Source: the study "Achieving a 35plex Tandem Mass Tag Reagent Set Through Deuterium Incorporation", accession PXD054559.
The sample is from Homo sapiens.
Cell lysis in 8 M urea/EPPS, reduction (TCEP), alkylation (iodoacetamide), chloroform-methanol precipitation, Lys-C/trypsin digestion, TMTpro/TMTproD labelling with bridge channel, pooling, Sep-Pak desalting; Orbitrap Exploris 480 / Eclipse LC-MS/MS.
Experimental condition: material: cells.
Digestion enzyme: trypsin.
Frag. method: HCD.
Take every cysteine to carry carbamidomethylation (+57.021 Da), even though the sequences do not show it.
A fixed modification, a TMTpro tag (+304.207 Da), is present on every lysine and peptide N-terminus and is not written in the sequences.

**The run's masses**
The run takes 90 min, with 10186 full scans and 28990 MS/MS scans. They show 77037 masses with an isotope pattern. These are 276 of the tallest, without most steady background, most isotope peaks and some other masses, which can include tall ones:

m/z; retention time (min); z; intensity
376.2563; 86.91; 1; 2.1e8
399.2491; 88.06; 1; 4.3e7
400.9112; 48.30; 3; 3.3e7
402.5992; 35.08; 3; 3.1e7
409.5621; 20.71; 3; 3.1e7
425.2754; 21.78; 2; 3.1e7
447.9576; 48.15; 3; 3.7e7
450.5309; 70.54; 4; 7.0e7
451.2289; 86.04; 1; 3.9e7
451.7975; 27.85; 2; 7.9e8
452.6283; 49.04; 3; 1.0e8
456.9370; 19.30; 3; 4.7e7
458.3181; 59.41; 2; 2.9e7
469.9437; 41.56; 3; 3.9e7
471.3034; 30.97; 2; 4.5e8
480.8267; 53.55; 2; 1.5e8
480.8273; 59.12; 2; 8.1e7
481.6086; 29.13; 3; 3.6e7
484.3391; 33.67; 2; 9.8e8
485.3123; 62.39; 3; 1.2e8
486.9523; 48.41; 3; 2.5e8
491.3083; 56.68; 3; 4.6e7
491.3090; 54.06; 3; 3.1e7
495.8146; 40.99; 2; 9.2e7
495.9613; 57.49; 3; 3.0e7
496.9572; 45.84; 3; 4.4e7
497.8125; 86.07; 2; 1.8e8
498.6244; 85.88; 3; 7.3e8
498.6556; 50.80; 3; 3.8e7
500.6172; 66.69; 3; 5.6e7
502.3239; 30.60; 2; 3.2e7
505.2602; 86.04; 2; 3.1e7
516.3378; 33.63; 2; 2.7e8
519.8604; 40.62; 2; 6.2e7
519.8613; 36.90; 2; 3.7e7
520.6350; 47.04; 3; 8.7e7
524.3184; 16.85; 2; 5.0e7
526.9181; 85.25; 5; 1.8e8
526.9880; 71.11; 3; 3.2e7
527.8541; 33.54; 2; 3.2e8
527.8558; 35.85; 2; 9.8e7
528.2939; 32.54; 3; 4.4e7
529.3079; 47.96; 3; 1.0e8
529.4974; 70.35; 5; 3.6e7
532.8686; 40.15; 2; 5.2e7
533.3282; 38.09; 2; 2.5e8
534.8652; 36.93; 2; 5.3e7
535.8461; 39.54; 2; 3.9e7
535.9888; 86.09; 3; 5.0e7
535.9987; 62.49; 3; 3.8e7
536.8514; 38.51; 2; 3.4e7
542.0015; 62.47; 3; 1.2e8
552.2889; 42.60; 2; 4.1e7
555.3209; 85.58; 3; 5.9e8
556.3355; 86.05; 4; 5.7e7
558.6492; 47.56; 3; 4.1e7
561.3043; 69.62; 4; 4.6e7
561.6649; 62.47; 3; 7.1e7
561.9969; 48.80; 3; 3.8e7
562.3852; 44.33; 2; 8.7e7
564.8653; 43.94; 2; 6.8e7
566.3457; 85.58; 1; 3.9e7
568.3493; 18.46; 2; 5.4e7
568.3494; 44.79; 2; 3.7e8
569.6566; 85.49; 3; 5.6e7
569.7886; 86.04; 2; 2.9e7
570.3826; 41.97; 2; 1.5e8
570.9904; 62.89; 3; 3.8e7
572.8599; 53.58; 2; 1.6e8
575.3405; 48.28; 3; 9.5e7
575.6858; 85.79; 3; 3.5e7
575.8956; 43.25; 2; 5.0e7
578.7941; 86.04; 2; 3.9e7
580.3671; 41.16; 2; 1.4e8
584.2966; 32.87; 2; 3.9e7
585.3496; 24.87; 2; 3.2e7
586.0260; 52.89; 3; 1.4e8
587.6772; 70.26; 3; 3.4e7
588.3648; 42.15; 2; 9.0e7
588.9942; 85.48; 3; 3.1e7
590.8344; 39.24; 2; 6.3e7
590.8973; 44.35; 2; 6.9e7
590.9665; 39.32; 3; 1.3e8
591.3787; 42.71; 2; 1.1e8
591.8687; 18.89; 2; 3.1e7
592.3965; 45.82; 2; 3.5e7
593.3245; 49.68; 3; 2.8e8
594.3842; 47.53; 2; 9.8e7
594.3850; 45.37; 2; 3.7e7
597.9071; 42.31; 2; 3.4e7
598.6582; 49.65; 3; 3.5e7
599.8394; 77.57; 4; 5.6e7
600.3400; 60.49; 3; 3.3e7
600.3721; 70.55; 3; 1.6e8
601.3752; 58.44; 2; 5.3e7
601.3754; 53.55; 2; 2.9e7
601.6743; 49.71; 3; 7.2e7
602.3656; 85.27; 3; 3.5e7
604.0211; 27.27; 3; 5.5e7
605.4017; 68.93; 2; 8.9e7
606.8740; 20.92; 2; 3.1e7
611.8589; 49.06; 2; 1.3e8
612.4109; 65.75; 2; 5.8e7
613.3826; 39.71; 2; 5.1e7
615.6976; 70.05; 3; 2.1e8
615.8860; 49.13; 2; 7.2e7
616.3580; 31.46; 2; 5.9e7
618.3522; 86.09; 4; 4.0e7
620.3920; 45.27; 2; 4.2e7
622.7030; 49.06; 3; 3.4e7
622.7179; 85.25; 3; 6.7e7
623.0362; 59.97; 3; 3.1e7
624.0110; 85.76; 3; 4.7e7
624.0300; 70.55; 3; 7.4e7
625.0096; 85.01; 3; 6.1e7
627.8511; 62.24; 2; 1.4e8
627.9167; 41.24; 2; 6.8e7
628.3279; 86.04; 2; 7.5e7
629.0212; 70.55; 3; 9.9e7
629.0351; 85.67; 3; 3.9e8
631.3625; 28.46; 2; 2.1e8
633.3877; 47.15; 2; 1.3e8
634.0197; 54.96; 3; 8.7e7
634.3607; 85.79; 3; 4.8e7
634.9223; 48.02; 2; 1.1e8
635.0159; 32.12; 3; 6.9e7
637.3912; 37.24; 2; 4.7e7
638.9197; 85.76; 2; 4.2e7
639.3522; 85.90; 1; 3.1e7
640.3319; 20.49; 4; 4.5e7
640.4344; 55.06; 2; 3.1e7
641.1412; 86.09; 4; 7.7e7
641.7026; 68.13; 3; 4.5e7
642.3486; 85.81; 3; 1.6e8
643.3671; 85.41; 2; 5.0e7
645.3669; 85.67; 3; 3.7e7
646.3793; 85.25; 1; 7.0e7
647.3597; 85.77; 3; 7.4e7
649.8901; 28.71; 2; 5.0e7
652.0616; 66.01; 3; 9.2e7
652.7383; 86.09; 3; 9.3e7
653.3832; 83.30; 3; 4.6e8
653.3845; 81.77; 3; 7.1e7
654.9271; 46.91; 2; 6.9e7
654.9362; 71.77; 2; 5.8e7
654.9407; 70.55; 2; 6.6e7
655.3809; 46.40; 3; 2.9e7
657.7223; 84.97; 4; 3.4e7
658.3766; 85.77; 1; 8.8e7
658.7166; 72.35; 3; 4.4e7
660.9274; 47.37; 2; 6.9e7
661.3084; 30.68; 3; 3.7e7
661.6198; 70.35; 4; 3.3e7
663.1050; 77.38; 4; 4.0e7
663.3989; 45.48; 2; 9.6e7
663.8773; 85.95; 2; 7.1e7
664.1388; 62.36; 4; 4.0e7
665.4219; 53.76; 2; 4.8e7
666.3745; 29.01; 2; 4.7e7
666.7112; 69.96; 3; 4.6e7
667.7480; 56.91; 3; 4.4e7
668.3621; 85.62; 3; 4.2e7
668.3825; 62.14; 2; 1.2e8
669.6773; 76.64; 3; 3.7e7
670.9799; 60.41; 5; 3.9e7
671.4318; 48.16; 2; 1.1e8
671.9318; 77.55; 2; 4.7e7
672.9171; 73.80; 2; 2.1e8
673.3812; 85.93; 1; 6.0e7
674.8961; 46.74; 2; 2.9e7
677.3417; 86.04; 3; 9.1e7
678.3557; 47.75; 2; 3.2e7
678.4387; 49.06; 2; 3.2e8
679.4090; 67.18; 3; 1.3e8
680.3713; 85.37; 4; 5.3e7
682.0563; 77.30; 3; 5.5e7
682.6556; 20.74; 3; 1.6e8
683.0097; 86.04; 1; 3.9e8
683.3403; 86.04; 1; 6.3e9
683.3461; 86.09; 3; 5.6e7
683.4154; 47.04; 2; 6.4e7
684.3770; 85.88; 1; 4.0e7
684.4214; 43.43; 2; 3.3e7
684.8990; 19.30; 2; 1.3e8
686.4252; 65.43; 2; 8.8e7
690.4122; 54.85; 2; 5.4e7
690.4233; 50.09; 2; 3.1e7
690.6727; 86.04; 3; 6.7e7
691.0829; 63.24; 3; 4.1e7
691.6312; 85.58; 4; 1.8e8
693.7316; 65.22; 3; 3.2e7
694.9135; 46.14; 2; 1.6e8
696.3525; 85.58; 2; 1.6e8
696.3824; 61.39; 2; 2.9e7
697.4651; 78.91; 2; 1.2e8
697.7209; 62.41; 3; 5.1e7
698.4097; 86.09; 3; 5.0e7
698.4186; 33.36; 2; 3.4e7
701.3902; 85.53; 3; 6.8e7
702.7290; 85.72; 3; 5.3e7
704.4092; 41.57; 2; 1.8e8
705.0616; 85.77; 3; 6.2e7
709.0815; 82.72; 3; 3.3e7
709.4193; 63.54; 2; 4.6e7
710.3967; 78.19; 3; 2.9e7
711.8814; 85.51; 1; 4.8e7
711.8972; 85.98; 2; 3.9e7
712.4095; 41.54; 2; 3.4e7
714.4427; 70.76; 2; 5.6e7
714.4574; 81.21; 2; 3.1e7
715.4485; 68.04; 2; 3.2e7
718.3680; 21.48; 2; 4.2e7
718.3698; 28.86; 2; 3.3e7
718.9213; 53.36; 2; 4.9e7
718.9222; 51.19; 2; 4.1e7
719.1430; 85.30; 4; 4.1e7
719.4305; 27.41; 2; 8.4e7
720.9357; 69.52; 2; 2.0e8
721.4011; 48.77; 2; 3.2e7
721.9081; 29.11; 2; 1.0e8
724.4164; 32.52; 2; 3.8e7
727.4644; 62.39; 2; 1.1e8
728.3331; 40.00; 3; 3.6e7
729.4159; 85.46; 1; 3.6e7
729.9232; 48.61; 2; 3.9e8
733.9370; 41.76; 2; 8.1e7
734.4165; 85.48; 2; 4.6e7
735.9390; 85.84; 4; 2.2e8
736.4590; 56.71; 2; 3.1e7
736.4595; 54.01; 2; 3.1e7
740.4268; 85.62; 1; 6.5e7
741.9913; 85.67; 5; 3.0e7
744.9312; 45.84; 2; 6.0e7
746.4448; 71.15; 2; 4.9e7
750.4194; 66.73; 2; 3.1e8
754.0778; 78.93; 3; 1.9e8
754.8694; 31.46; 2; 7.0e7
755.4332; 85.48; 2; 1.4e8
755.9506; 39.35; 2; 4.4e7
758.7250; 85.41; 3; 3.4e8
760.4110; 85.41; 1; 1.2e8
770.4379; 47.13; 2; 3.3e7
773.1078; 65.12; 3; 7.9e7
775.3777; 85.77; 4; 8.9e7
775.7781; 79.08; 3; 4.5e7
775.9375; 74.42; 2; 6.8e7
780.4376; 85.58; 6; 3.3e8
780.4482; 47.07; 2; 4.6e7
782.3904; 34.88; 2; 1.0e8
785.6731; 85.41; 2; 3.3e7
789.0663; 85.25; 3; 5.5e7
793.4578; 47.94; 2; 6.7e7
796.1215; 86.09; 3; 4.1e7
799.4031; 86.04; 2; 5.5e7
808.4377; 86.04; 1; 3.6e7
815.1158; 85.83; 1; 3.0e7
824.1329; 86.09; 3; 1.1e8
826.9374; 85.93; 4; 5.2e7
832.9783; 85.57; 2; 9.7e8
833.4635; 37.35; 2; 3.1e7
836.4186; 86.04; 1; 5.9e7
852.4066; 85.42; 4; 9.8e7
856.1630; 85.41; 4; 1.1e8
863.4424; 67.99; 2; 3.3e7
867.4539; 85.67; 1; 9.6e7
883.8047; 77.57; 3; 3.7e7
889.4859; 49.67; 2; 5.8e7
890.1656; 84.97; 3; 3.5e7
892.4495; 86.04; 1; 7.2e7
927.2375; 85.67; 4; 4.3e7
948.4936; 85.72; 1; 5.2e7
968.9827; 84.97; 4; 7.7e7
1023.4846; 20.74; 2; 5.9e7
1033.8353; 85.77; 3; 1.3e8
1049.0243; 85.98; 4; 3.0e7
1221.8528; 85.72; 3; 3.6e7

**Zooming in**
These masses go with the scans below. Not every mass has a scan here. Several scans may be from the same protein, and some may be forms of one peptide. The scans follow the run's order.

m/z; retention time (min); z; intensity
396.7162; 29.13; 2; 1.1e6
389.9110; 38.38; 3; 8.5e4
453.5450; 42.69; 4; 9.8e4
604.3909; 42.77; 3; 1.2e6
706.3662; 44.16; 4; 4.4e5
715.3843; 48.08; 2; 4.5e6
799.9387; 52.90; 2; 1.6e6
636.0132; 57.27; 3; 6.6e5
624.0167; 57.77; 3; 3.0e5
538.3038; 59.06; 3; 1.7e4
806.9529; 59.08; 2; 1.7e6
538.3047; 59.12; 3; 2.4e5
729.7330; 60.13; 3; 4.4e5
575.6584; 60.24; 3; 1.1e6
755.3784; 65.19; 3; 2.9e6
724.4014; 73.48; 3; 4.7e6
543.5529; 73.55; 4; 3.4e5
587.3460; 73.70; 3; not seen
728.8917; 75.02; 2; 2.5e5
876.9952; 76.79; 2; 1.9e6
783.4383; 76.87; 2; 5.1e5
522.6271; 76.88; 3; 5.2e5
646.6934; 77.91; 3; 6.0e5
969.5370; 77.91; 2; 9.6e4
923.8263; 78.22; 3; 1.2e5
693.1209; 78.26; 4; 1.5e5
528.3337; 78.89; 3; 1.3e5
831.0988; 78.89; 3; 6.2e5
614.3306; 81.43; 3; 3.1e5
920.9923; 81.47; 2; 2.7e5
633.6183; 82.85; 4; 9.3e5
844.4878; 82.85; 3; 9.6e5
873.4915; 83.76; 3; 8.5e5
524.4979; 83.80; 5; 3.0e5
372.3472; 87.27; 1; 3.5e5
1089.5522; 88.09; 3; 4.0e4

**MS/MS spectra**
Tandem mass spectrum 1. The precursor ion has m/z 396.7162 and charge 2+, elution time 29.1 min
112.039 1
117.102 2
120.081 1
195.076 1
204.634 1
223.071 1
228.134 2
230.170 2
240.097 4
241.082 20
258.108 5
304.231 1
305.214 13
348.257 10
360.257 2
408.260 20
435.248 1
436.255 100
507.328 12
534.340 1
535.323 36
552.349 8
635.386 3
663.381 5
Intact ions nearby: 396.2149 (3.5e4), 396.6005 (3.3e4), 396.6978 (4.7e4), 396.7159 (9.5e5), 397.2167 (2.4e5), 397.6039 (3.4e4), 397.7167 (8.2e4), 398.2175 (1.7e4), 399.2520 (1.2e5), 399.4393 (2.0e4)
Possible identities: no reliable match

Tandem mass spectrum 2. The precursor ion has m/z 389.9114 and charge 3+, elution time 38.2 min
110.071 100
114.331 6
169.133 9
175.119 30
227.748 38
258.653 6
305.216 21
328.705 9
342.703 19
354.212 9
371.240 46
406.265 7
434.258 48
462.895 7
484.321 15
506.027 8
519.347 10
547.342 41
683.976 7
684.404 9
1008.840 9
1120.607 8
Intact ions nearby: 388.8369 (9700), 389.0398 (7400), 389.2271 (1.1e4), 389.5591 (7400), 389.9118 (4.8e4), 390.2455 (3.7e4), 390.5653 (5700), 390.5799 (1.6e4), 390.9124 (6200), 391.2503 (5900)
Possible identities:
- EIHIPVR (confidence 95%)
Source protein: Glycerol kinase 5 (GK5, Q6ZS86)
Peaks accounted for: imm H (110.071) | y1+ (175.119) | cleaved tag (305.216) | b3++ (342.703) | y3-NH3+ (354.212) | y3+ (371.240) | a1+ (406.265) | b1+ (434.258) | y4+ (484.321) | a2+ (519.347) | b2+ (547.342) | b3+ (684.404)

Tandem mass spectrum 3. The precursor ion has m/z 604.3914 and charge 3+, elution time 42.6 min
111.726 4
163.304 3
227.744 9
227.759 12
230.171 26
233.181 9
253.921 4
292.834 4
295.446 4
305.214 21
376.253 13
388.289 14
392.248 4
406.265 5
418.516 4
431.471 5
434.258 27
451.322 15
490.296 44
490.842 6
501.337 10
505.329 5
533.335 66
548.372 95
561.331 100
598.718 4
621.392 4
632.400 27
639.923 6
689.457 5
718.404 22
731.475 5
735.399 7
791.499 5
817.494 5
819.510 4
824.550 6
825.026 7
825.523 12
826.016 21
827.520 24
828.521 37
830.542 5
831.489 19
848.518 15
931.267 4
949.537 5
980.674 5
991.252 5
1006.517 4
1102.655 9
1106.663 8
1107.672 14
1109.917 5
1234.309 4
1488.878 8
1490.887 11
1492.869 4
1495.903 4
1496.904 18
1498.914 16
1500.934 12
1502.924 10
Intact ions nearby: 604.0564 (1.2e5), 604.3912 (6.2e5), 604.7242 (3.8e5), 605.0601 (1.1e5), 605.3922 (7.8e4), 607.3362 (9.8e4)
Possible identities:
- EVANLKPK (confidence 99%)
Source protein: Transcription elongation factor SPT5 (SUPT5H, O00267)
Peaks accounted for: cleaved tag (305.214) | a1+ (406.265) | b1+ (434.258) | y1+ (451.322) | y3++ (490.842) | a2+ (505.329) | y2+ (548.372) | precursor-NH3+++ (598.718) | b6++ (632.400) | y6++ (639.923) | y7++ (689.457) | b4+ (718.404) | int ANLK (731.475) | b5+ (831.489) | y3+ (980.674)

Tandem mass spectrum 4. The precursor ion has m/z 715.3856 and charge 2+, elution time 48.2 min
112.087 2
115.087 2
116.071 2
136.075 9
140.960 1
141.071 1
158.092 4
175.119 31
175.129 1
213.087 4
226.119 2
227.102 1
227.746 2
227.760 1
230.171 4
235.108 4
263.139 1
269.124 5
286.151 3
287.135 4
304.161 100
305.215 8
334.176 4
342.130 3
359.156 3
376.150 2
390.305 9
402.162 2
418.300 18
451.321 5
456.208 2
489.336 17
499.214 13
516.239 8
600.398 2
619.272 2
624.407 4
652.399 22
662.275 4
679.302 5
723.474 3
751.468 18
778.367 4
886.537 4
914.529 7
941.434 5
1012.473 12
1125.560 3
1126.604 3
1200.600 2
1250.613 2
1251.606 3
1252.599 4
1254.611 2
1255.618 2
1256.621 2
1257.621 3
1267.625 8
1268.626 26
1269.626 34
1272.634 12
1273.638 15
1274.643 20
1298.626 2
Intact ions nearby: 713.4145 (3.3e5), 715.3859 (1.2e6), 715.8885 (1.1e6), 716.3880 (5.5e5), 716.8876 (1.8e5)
Possible identities:
- IAYVYPDER (confidence 99%)
Source protein: Histone-lysine N-methyltransferase SETD7 (SETD7, Q8WTS6)
Peaks accounted for: imm R-NH3 (112.087) | imm Y (136.075) | y1-NH3+ (158.092) | y1+ (175.119) | int PD (213.087) | int AY (235.108) | int YV (263.139) | y2-H2O+ (286.151) | y2-NH3+ (287.135) | y2+ (304.161) | cleaved tag (305.215) | int AYV (334.176) | int PDE (342.130) | int YPD (376.150) | a1+ (390.305) | y3-NH3+ (402.162) | b1+ (418.300) | b2+ (489.336) | y4-NH3+ (499.214) | y4+ (516.239) | a3+ (624.407) | b3+ (652.399) | y5-NH3+ (662.275) | y5+ (679.302) | a4+ (723.474) | b4+ (751.468) | y6+ (778.367) | a5+ (886.537) | b5+ (914.529) | y7+ (941.434) | y8+ (1012.473) | b7+ (1126.604)

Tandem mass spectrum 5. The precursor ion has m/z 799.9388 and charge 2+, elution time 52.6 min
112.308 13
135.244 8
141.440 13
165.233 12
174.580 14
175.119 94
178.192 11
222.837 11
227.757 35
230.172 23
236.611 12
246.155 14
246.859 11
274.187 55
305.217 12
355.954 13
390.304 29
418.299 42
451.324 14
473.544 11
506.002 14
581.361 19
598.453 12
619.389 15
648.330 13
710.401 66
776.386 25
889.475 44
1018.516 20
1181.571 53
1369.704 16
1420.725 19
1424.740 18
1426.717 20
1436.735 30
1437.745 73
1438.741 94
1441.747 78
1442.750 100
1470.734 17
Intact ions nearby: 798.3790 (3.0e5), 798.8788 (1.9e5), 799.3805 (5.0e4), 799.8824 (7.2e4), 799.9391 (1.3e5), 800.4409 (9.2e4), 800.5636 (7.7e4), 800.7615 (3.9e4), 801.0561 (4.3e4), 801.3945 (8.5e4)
Possible identities:
- LYEIGAGTSEVR (confidence 99%)
Source protein: Isovaleryl-CoA dehydrogenase, mitochondrial (IVD, P26440)
Peaks accounted for: y1+ (175.119) | y2+ (274.187) | a1+ (390.304) | b1+ (418.299) | b2+ (581.361) | y6+ (648.330) | b3+ (710.401) | y8+ (776.386) | y9+ (889.475) | y10+ (1018.516) | y11+ (1181.571) | b11+ (1424.740)

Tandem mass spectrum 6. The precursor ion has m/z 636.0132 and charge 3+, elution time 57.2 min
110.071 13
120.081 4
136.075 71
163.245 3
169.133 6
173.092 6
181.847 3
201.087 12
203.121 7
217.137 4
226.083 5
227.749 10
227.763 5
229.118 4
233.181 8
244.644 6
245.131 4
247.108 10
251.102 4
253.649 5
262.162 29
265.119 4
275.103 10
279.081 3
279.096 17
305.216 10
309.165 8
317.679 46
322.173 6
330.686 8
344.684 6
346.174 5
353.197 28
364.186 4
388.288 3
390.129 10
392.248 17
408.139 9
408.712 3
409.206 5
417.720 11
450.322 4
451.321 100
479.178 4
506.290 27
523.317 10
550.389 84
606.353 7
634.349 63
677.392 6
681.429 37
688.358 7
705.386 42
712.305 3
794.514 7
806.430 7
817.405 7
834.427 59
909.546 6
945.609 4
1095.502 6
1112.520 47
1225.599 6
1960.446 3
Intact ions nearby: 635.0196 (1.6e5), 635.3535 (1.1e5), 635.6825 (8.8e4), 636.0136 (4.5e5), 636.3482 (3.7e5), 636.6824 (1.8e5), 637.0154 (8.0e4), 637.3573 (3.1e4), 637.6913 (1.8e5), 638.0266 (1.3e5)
Possible identities:
- SNQAEYDLMVK (confidence 99%)
Source protein: Protocadherin Fat 1 (FAT1, Q14517)
Peaks accounted for: imm Y (136.075) | int AE-CO (173.092) | int AE (201.087) | int LM-CO (217.137) | int DL (229.118) | int LM (245.131) | int YD-CO (251.102) | int YD (279.096) | cleaved tag (305.216) | int EYD-H2O (390.129) | b1+ (392.248) | int EYD (408.139) | y1+ (451.321) | int AEYD (479.178) | b2+ (506.290) | y2+ (550.389) | a3+ (606.353) | b3+ (634.349) | a4+ (677.392) | y3+ (681.429) | b4-NH3+ (688.358) | b4+ (705.386) | y4+ (794.514) | a5+ (806.430) | b5-NH3+ (817.405) | b5+ (834.427) | y5+ (909.546) | b7-NH3+ (1095.502) | b7+ (1112.520) | b8+ (1225.599)

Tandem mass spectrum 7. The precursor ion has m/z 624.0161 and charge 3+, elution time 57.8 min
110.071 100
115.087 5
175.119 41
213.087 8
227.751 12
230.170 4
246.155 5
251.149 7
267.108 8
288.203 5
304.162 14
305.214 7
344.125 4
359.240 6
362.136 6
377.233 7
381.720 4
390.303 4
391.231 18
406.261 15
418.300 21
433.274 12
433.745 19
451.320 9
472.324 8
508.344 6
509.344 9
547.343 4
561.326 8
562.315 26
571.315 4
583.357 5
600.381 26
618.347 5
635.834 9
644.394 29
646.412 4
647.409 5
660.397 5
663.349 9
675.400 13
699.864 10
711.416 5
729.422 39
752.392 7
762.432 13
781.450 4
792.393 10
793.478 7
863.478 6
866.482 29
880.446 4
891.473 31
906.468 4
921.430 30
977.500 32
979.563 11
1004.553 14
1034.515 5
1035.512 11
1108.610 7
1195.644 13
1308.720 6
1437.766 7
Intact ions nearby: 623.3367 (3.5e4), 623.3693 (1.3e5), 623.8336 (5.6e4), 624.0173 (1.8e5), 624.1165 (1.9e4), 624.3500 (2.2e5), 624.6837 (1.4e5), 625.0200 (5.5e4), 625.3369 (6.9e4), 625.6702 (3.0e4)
Possible identities:
- QELSELHEQLLAR (confidence 99%)
Source protein: Pericentrin (PCNT, O95613)
Peaks accounted for: imm H (110.071) | y1+ (175.119) | y2+ (246.155) | int LH (251.149) | int HE (267.108) | cleaved tag (305.214) | y3+ (359.240) | b1+ (433.274) | y7++ (433.745) | y4+ (472.324) | b2+ (562.315) | b7++ (571.315) | y5-NH3+ (583.357) | y5+ (600.381) | precursor-NH3+++ (618.347) | b8++ (635.834) | a3+ (647.409) | b3+ (675.400) | b9++ (699.864) | y6-H2O+ (711.416) | y6+ (729.422) | b4+ (762.432) | a5+ (863.478) | y7+ (866.482) | b5+ (891.473) | y8+ (979.563) | b6+ (1004.553) | y9+ (1108.610) | y10+ (1195.644) | y11+ (1308.720) | y12+ (1437.766)

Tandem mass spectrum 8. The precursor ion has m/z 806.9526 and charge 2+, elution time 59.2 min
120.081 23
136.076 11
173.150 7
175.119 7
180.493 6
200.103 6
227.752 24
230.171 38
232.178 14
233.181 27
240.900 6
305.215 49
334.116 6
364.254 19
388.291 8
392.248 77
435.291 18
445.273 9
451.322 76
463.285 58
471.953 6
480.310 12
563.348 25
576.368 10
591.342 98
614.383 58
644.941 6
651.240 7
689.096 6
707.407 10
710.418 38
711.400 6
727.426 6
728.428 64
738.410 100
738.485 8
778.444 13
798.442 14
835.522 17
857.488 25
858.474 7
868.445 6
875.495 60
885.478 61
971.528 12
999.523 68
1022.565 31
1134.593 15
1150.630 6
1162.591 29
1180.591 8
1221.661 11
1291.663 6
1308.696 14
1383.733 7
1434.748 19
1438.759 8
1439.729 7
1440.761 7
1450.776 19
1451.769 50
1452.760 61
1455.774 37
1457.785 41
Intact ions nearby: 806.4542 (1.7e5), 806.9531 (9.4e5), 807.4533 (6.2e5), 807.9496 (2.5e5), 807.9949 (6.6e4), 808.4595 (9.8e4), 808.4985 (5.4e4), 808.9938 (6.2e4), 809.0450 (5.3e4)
Possible identities:
- SAQFFNYK (confidence 99%)
Source protein: Procollagen-lysine,2-oxoglutarate 5-dioxygenase 1 (PLOD1, Q02809)
Peaks accounted for: imm F (120.081) | imm Y (136.076) | int AQ (200.103) | cleaved tag (305.215) | a1+ (364.254) | b1+ (392.248) | a2+ (435.291) | b2-H2O+ (445.273) | y1+ (451.322) | b2+ (463.285) | a3+ (563.348) | b3+ (591.342) | y2+ (614.383) | y3-H2O+ (710.418) | y3-NH3+ (711.400) | y3+ (728.428) | b4+ (738.410) | precursor-NH3++ (798.442) | y4-H2O+ (857.488) | y4-NH3+ (858.474) | b5-NH3+ (868.445) | y4+ (875.495) | b5+ (885.478) | a6+ (971.528) | b6+ (999.523) | y5+ (1022.565) | a7+ (1134.593) | y6+ (1150.630) | b7+ (1162.591) | y7+ (1221.661)

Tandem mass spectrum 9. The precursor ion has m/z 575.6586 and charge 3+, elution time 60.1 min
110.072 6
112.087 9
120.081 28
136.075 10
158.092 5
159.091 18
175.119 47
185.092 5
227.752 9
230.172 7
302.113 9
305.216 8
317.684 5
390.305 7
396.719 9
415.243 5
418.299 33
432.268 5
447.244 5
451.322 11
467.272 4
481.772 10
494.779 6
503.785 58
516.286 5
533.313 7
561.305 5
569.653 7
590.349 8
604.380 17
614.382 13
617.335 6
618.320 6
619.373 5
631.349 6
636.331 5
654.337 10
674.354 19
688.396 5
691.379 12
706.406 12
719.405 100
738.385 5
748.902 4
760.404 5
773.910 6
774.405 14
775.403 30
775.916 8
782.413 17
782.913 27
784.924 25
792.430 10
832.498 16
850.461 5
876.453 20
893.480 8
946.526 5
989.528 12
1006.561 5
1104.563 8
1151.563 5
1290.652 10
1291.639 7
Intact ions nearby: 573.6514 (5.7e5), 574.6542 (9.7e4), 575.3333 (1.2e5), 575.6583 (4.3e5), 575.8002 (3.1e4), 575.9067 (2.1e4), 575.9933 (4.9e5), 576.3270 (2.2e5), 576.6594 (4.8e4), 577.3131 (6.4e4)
Possible identities:
- LWDLTTGTTTRR (confidence 99%)
Source protein: Small ribosomal subunit protein RACK1 (RACK1, P63244)
Peaks accounted for: imm R-NH3 (112.087) | y1-NH3+ (158.092) | imm W (159.091) | y1+ (175.119) | int WD (302.113) | cleaved tag (305.216) | y5++ (317.684) | a1+ (390.305) | y7++ (396.719) | y3-NH3+ (415.243) | b1+ (418.299) | y3+ (432.268) | y8++ (447.244) | y9-H2O++ (494.779) | y9++ (503.785) | y4-NH3+ (516.286) | y4+ (533.313) | y10++ (561.305) | precursor-H2O+++ (569.653) | b2+ (604.380) | y5-NH3+ (617.335) | y11++ (654.337) | y6-NH3+ (674.354) | y6+ (691.379) | b3+ (719.405) | y7-NH3+ (775.403) | b11++ (775.916) | y7+ (792.430) | b4+ (832.498) | y8-NH3+ (876.453) | y8+ (893.480) | y9-NH3+ (989.528) | y9+ (1006.561) | y10-NH3+ (1104.563) | y11-NH3+ (1290.652)

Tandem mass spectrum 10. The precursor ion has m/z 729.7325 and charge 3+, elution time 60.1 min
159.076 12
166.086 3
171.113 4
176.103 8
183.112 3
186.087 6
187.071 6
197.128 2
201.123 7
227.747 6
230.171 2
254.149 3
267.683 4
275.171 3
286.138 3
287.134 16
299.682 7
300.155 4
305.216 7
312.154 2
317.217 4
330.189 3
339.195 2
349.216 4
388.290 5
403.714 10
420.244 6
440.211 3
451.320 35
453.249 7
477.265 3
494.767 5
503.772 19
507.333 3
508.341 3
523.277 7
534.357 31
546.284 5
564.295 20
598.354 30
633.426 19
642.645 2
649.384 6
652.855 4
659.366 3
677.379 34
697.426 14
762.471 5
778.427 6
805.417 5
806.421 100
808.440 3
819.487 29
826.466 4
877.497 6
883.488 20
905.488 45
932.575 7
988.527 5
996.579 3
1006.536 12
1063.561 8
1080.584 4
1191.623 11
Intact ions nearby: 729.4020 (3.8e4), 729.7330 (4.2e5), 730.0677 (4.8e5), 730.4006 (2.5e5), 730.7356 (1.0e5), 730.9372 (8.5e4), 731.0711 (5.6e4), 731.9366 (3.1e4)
Possible identities:
- DGSLEVTGQLGEVM[+15.9949]K (confidence 99%)
Source protein: Lon protease homolog, mitochondrial (LONP1, P36776)
Peaks accounted for: int TG (159.076) | int LG (171.113) | int SL-H2O (183.112) | int GQ (186.087) | int GE (187.071) | int SL (201.123) | y2-CH4SO++ (267.683) | int GEV (286.138) | int TGQ (287.134) | y2++ (299.682) | int LGE (300.155) | cleaved tag (305.216) | y3-CH4SO++ (317.217) | y3++ (349.216) | b1+ (420.244) | y1+ (451.320) | b2+ (477.265) | y2-CH4SO+ (534.357) | b3-H2O+ (546.284) | b3+ (564.295) | y2+ (598.354) | y3-CH4SO+ (633.426) | a4+ (649.384) | b4-H2O+ (659.366) | b4+ (677.379) | y3+ (697.426) | y4-CH4SO+ (762.471) | a5+ (778.427) | b5+ (806.421) | y5-CH4SO+ (819.487) | y4+ (826.466) | a6+ (877.497) | y5+ (883.488) | b6+ (905.488) | y6-CH4SO+ (932.575) | b7-H2O+ (988.527) | y6+ (996.579) | b7+ (1006.536) | b8+ (1063.561) | b9+ (1191.623)

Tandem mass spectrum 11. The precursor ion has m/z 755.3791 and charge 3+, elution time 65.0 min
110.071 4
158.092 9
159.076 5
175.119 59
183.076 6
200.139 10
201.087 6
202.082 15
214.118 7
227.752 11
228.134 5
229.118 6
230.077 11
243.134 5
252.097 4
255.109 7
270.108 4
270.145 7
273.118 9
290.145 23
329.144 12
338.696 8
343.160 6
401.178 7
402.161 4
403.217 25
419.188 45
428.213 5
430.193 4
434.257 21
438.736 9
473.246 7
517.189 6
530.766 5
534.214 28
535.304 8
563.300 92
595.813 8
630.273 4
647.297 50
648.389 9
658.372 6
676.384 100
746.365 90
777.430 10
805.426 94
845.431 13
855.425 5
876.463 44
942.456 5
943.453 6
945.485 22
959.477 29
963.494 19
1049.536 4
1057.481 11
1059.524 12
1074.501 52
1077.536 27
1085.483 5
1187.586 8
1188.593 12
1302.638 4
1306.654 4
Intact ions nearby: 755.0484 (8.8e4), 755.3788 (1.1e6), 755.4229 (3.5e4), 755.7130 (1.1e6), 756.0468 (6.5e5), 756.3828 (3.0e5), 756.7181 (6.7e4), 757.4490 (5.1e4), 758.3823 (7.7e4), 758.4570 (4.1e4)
Possible identities:
- EEIEASNIDNVVLDEDR (confidence 99%)
Source protein: Transcription elongation factor SPT5 (SUPT5H, O00267)
Peaks accounted for: y1-NH3+ (158.092) | int AS (159.076) | y1+ (175.119) | int EA-H2O (183.076) | int NI-CO (200.139) | int EA (201.087) | int SN (202.082) | int NV (214.118) | int NI (228.134) | int ID (229.118) | int DN (230.077) | int EI (243.134) | y2-NH3+ (273.118) | y2+ (290.145) | int DNV (329.144) | int NID (343.160) | y3-H2O+ (401.178) | y3-NH3+ (402.161) | y3+ (419.188) | int DNVV (428.213) | int SNID (430.193) | b1+ (434.257) | y4-NH3+ (517.189) | y4+ (534.214) | a2+ (535.304) | b2+ (563.300) | y5-NH3+ (630.273) | y5+ (647.297) | a3+ (648.389) | b3-H2O+ (658.372) | b3+ (676.384) | y6+ (746.365) | a4+ (777.430) | b4+ (805.426) | y7+ (845.431) | b5+ (876.463) | y8-NH3+ (942.456) | y8-NH3+ M+1 (943.453) | b6-H2O+ (945.485) | y8+ (959.477) | b6+ (963.494) | a7+ (1049.536) | y9-NH3+ (1057.481) | b7-H2O+ (1059.524) | y9+ (1074.501) | b7+ (1077.536) | y10+ (1187.586) | y10+ M+1 (1188.593)

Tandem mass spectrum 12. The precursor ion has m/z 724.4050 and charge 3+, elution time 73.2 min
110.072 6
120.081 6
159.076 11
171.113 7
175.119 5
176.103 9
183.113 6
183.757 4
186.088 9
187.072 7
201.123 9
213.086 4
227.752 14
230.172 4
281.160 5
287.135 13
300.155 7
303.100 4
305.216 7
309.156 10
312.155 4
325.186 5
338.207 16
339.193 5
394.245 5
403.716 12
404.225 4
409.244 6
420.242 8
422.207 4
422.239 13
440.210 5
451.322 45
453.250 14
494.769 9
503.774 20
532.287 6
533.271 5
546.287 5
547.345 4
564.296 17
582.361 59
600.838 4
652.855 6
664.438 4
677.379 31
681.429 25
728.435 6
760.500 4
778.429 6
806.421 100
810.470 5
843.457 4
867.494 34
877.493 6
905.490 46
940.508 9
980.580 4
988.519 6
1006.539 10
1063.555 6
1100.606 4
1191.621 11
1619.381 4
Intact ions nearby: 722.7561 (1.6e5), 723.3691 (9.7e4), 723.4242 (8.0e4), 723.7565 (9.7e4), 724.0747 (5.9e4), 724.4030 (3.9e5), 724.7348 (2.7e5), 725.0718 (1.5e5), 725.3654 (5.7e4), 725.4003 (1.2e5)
Relative to scan 10, the neutral mass is about 15.98 Da lighter. Shared peaks include scan 10's b3+, b4+, b5+, b6+, b7+, b8+, b9+ and y1+. Moved by the same mass: that scan's y2+ to 582.361, y3+ to 681.429, y4+ to 810.470, y5+ to 867.494, y6+ to 980.580.
Possible identities:
- DGSLEVTGQLGEVMK (confidence 90%)
Source protein: Lon protease homolog, mitochondrial (LONP1, P36776)
Peaks accounted for: int TG (159.076) | int LG (171.113) | int SL-H2O (183.113) | int GQ (186.088) | int GE (187.072) | int SL (201.123) | int TGQ (287.135) | int LGE (300.155) | cleaved tag (305.216) | b1+ (420.242) | y1+ (451.322) | b3-H2O+ (546.287) | b3+ (564.296) | y2+ (582.361) | b4+ (677.379) | y3+ (681.429) | a5+ (778.429) | b5+ (806.421) | y4+ (810.470) | y5+ (867.494) | a6+ (877.493) | b6+ (905.490) | y6+ (980.580) | b7-H2O+ (988.519) | b7+ (1006.539) | b8+ (1063.555) | b9+ (1191.621)

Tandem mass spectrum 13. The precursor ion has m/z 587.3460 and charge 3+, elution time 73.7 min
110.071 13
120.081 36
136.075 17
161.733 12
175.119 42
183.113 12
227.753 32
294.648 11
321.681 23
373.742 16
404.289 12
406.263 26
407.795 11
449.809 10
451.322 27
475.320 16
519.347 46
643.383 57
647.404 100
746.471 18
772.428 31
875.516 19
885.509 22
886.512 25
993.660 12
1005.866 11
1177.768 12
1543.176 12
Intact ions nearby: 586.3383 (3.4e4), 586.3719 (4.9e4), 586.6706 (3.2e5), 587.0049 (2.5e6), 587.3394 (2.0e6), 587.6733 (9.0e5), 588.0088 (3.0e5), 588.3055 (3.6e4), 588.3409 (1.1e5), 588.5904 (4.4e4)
Possible identities:
- TLQVELEGAQVLR (confidence 99%)
Source protein: Myomegalin (PDE4DIP, Q5VU43)
Peaks accounted for: y1+ (175.119) | b1+ (406.263) | b2+ (519.347) | y6+ (643.383) | b3+ (647.404) | b4+ (746.471) | y7+ (772.428) | b5+ (875.516) | y8+ (885.509) | y8+ M+1 (886.512)

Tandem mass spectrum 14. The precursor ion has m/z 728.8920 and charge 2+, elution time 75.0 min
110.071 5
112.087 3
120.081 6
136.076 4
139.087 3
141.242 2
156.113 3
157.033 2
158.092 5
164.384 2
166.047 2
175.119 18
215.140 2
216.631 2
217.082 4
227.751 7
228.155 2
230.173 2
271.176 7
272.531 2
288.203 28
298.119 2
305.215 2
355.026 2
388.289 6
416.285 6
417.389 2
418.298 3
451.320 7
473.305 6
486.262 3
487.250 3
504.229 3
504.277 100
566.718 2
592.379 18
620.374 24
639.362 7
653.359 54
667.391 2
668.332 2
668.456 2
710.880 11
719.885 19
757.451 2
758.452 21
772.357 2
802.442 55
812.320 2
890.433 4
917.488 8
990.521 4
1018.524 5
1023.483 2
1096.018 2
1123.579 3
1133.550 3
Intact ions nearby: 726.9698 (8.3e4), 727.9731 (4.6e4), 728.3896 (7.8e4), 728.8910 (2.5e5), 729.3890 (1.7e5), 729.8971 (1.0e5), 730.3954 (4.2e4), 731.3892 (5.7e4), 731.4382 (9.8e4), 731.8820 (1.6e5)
Possible identities: unknown

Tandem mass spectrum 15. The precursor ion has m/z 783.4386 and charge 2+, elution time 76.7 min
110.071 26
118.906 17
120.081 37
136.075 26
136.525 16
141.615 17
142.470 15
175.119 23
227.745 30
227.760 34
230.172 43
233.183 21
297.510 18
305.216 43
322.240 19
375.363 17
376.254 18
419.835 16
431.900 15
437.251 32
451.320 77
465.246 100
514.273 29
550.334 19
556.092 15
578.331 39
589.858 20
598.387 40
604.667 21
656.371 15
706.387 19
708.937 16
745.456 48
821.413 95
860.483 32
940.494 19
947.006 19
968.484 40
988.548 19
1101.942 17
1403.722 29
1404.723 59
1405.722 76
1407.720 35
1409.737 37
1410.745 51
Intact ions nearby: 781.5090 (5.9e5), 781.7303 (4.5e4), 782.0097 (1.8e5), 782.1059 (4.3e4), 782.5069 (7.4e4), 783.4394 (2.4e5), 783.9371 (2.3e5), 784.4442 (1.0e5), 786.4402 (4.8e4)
Possible identities:
- CIQDFFK (confidence 99%)
Source protein: Translation initiation factor eIF2 assembly protein (CDC123, O75794)
Peaks accounted for: imm F (120.081) | cleaved tag (305.216) | a1+ (437.251) | y1+ (451.320) | b1+ (465.246) | a2+ (550.334) | b2+ (578.331) | y2+ (598.387) | b3+ (706.387) | y3+ (745.456) | b4+ (821.413) | y4+ (860.483) | a5+ (940.494) | b5+ (968.484) | y5+ (988.548)

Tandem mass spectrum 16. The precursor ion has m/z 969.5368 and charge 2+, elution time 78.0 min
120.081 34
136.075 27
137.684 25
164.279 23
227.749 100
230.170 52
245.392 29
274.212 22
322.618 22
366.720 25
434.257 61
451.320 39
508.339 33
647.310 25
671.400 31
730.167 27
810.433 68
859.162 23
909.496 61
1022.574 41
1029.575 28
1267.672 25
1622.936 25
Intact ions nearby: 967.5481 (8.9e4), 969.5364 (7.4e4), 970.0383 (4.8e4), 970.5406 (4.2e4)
Possible identities:
- ETFQVLNMYGK (confidence 99%)
Source protein: Transcription elongation factor SPT5 (SUPT5H, O00267)
Peaks accounted for: imm F (120.081) | imm Y (136.075) | b1+ (434.257) | y1+ (451.320) | y2+ (508.339) | y3+ (671.400) | b4+ (810.433) | b5+ (909.496) | b6+ (1022.574) | y6+ (1029.575) | b8+ (1267.672)

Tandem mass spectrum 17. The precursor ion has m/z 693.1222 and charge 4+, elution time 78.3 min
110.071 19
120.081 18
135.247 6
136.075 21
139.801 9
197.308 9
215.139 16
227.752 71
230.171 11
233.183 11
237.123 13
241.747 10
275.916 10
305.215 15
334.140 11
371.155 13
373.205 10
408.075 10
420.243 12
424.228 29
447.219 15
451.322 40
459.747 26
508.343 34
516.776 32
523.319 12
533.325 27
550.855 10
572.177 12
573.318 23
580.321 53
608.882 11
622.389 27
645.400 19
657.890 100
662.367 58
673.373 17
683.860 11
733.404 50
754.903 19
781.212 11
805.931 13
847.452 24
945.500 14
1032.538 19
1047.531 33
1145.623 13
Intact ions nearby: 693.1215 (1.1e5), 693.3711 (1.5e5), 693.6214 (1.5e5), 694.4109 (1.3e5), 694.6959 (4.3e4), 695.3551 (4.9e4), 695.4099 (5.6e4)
Possible identities:
- DIEANAEITYSIISGNEHGK (confidence 99%)
Source protein: Protocadherin Fat 1 (FAT1, Q14517)
Peaks accounted for: imm H (110.071) | imm Y (136.075) | int IT (215.139) | cleaved tag (305.215) | b1+ (420.243) | y1+ (451.322) | y2+ (508.343) | y7++ (516.776) | b2+ (533.325) | y8++ (573.318) | y3+ (645.400) | b3+ (662.367) | y10++ (673.373) | b4+ (733.404) | y11++ (754.903) | b5+ (847.452) | y6+ (945.500) | y7+ (1032.538) | b7+ (1047.531) | y8+ (1145.623)

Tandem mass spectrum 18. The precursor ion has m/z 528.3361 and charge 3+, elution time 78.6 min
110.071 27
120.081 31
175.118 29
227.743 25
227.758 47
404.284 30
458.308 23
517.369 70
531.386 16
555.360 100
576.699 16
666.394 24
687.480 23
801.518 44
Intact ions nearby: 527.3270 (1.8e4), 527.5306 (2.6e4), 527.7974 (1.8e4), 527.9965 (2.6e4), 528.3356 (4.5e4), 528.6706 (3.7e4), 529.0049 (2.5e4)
Possible identities:
- VLIGNVQPGILR (confidence 99%)
Source protein: Centrosome-associated protein 350 (CEP350, Q5VT06)
Peaks accounted for: y1+ (175.118) | b1+ (404.284) | y4+ (458.308) | b2+ (517.369) | y5+ (555.360) | y6-NH3+ (666.394) | b4+ (687.480) | b5+ (801.518)

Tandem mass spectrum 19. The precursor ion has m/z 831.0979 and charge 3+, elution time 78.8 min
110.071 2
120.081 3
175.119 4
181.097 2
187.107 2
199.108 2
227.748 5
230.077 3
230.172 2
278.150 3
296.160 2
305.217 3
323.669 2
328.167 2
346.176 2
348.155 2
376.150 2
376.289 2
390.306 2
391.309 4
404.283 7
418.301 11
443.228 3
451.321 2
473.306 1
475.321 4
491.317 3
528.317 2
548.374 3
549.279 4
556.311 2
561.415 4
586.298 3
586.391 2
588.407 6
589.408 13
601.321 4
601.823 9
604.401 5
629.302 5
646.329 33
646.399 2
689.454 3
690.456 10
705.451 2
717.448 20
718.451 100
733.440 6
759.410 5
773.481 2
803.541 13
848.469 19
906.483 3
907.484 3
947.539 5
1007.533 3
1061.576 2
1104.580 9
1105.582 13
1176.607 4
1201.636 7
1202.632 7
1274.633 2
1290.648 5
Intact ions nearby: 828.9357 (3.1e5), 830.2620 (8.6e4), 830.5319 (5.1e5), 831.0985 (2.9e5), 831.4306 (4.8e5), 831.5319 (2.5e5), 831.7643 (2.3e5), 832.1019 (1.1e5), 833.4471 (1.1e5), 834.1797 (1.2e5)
Possible identities:
- VSLEDVNDNPPTFIPPNYR (confidence 99%)
Source protein: Protocadherin Fat 1 (FAT1, Q14517)
Peaks accounted for: imm F (120.081) | y1+ (175.119) | int PPT-H2O (278.150) | int PPT (296.160) | cleaved tag (305.217) | y5++ (323.669) | int PTF-H2O (328.167) | int PTF (346.176) | a1+ (376.289) | b1+ (404.283) | int PPTF (443.228) | b2-H2O+ (473.306) | b2+ (491.317) | y4+ (549.279) | int PPTFI (556.311) | b3-H2O+ (586.391) | y10++ (601.321) | b3+ (604.401) | y5-NH3+ (629.302) | y5+ (646.329) | a4+ (705.451) | b4+ (733.440) | y6+ (759.410) | b5+ (848.469) | y7+ (906.483) | b6+ (947.539) | y8+ (1007.533) | b7+ (1061.576) | y9+ (1104.580) | b8+ (1176.607) | y10+ (1201.636) | y10+ M+1 (1202.632) | b9+ (1290.648)

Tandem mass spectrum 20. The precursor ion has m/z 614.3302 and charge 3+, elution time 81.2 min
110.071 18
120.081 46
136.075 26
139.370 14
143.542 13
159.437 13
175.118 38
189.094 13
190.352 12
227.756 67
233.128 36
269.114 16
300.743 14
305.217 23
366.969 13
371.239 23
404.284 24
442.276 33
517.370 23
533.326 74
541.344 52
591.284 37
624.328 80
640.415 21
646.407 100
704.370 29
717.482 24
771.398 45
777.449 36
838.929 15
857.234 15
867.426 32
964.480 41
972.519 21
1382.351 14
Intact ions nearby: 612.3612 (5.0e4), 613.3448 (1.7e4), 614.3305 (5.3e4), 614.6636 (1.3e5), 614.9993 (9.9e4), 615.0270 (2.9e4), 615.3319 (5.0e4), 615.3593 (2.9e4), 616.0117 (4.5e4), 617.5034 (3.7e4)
Possible identities:
- FGDFVSDEVVAPVR (confidence 99%)
Source protein: TATA-binding protein-associated factor 172 (BTAF1, O14981)
Peaks accounted for: imm F (120.081) | y1+ (175.118) | y3+ (371.239) | y4+ (442.276) | y5+ (541.344) | b3+ (624.328) | y6+ (640.415) | b4+ (771.398)

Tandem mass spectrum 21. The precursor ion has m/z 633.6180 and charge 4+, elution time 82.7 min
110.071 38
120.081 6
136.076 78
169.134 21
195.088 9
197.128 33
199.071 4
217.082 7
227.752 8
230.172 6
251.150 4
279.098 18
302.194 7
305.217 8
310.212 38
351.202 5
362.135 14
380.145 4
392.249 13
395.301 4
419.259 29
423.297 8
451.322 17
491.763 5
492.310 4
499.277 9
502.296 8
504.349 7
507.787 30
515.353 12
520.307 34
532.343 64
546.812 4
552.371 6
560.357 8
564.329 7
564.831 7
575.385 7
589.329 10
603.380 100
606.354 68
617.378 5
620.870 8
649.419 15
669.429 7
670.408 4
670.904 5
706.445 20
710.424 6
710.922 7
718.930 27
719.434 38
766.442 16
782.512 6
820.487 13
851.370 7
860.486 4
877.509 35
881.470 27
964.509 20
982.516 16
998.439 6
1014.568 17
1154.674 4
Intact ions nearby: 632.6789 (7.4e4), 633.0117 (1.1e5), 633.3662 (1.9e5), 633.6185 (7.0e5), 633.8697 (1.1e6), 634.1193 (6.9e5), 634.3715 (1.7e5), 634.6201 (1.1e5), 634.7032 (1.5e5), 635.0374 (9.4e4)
Possible identities:
- NLAYDTLPVLIHGNGPTK (confidence 99%)
Source protein: Procollagen-lysine,2-oxoglutarate 5-dioxygenase 1 (PLOD1, Q02809)
Peaks accounted for: imm H (110.071) | imm Y (136.076) | int PV-CO (169.134) | int HG (195.088) | int PV (197.128) | int DT-H2O (199.071) | int DT (217.082) | int IH (251.150) | int YD (279.098) | cleaved tag (305.217) | int LPV (310.212) | int YDT-H2O (362.135) | int YDT (380.145) | b1+ (419.259) | int LPVL (423.297) | y1+ (451.322) | y7-NH3++ (499.277) | a2+ (504.349) | y7++ (507.787) | b2+ (532.343) | y2+ (552.371) | int PVLIH (560.357) | y8++ (564.329) | y8++ M+1 (564.831) | a3+ (575.385) | b3+ (603.380) | int PVLIHG (617.378) | y9++ (620.870) | y3+ (649.419) | y10++ (670.408) | y10++ M+1 (670.904) | y4+ (706.445) | y11-NH3++ (710.424) | y11-NH3++ M+1 (710.922) | y11++ (718.930) | y11++ M+1 (719.434) | b4+ (766.442) | y5+ (820.487) | y6-NH3+ (860.486) | y6+ (877.509) | b5+ (881.470) | b6-H2O+ (964.509) | b6+ (982.516) | y7+ (1014.568)

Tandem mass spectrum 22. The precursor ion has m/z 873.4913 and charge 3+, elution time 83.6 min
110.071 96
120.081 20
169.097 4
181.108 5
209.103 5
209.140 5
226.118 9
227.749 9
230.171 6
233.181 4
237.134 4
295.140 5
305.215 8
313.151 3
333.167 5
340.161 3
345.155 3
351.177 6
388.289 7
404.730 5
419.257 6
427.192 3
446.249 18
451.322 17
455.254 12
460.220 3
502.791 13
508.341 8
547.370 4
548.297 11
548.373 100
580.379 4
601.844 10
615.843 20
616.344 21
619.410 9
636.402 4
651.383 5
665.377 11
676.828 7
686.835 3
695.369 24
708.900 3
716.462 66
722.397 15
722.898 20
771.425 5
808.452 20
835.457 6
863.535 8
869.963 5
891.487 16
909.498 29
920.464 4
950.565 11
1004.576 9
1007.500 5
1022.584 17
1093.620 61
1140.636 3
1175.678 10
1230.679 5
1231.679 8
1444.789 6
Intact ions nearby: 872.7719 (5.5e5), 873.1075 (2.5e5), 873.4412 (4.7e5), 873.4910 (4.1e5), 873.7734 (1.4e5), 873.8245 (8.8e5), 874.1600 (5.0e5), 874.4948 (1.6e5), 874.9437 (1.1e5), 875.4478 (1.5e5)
Possible identities:
- NEFITLAHVNPQSFPAPK (confidence 99%)
Source protein: Poly(A) polymerase alpha (PAPOLA, P51003) (or a close relative)
Peaks accounted for: imm H (110.071) | imm F (120.081) | int PA (169.097) | int AH-CO (181.108) | int AH (209.103) | int HV-CO (209.140) | int PQ (226.118) | int HV (237.134) | int PQS-H2O (295.140) | cleaved tag (305.215) | int PQS (313.151) | int NPQ (340.161) | int HVN (351.177) | b1+ (419.257) | int NPQS (427.192) | y1+ (451.322) | int PQSF (460.220) | b2+ (548.297) | y2+ (548.373) | b8++ (615.843) | b8++ M+1 (616.344) | y3+ (619.410) | b9++ (665.377) | b3+ (695.369) | y4+ (716.462) | b10++ (722.397) | b10++ M+1 (722.898) | b4+ (808.452) | y5+ (863.535) | b13-NH3++ (869.963) | b5-H2O+ (891.487) | b5+ (909.498) | y6+ (950.565) | b6-H2O+ (1004.576) | b6+ (1022.584) | b7+ (1093.620) | y8+ (1175.678) | b8+ (1230.679) | b8+ M+1 (1231.679)

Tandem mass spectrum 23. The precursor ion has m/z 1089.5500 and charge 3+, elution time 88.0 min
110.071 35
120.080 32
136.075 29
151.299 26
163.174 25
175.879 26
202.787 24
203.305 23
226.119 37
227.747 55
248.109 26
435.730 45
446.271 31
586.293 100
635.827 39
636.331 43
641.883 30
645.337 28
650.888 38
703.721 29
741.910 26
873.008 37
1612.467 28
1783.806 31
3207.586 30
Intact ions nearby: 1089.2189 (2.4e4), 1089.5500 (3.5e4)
Possible identities:
- GHSHFVSDVVISSDGQFALSGSWDGTLR isolated at M+1 (confidence 60%)
Source protein: Small ribosomal subunit protein RACK1 (RACK1, P63244), if the peptide is right
Peaks accounted for: imm H (110.071) | imm F (120.080) | b5++ (435.730) | y4+ (446.271) | b8++ (586.293) | b9++ (635.827) | b9++ M+1 (636.331) | b11++ (741.910) | y17+ (1783.806)

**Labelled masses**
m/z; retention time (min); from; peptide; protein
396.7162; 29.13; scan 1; no label; -
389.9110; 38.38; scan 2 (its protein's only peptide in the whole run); EIHIPVR; GK5 (rests on one peptide)
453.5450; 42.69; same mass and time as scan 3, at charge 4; EVANLKPK; SUPT5H
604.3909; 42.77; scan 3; EVANLKPK; SUPT5H
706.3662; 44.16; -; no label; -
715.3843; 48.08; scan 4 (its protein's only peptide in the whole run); IAYVYPDER; SETD7 (rests on one peptide)
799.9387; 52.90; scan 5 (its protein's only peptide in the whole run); LYEIGAGTSEVR; IVD (rests on one peptide)
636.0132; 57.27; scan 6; SNQAEYDLMVK; FAT1
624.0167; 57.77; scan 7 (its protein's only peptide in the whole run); QELSELHEQLLAR; PCNT (rests on one peptide)
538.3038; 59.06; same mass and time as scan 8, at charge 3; SAQFFNYK; PLOD1
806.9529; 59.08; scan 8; SAQFFNYK; PLOD1
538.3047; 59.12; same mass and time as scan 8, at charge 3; SAQFFNYK; PLOD1
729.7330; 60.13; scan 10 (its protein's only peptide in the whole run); DGSLEVTGQLGEVM[+15.9949]K; LONP1 (rests on one peptide)
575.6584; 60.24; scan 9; LWDLTTGTTTRR; RACK1
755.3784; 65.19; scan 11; EEIEASNIDNVVLDEDR; SUPT5H
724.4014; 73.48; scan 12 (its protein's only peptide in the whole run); DGSLEVTGQLGEVMK; LONP1 (rests on one peptide)
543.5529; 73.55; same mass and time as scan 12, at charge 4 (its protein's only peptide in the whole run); DGSLEVTGQLGEVMK; LONP1 (rests on one peptide)
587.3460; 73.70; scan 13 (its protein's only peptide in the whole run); TLQVELEGAQVLR; PDE4DIP (rests on one peptide)
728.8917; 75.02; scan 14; no label; -
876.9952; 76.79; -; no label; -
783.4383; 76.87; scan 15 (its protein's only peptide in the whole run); CIQDFFK; CDC123 (rests on one peptide)
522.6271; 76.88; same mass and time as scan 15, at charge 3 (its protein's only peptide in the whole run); CIQDFFK; CDC123 (rests on one peptide)
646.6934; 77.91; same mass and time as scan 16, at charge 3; ETFQVLNMYGK; SUPT5H
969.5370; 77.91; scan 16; ETFQVLNMYGK; SUPT5H
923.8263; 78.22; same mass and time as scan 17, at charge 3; DIEANAEITYSIISGNEHGK; FAT1
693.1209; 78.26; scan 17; DIEANAEITYSIISGNEHGK; FAT1
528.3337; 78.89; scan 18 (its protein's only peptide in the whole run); VLIGNVQPGILR; CEP350 (rests on one peptide)
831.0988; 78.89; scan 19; VSLEDVNDNPPTFIPPNYR; FAT1
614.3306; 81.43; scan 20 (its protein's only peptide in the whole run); FGDFVSDEVVAPVR; BTAF1 (rests on one peptide)
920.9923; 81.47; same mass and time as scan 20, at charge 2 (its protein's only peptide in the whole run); FGDFVSDEVVAPVR; BTAF1 (rests on one peptide)
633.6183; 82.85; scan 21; NLAYDTLPVLIHGNGPTK; PLOD1
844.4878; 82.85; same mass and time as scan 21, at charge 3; NLAYDTLPVLIHGNGPTK; PLOD1
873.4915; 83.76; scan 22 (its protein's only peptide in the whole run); NEFITLAHVNPQSFPAPK; PAPOLA (or a close relative) (rests on one peptide)
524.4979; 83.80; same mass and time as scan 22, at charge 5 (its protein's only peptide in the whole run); NEFITLAHVNPQSFPAPK; PAPOLA (or a close relative) (rests on one peptide)
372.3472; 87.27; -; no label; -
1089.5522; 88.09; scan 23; GHSHFVSDVVISSDGQFALSGSWDGTLR isolated at M+1 (uncertain); RACK1, if the peptide is right

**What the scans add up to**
- Scans 3, 11 and 16: 3 peptides of Transcription elongation factor SPT5 (SUPT5H, O00267). These scans cover residues 103-119, 269-276 and 556-566 of its 1087 residues.
- Scans 6, 17 and 19: 3 peptides of Protocadherin Fat 1 (FAT1, Q14517). These scans cover residues 915-933, 1628-1638 and 3258-3277 of its 4588 residues.
- Scans 8 and 21: 2 peptides of Procollagen-lysine,2-oxoglutarate 5-dioxygenase 1 (PLOD1, Q02809). These scans cover residues 47-54 and 230-247 of its 727 residues.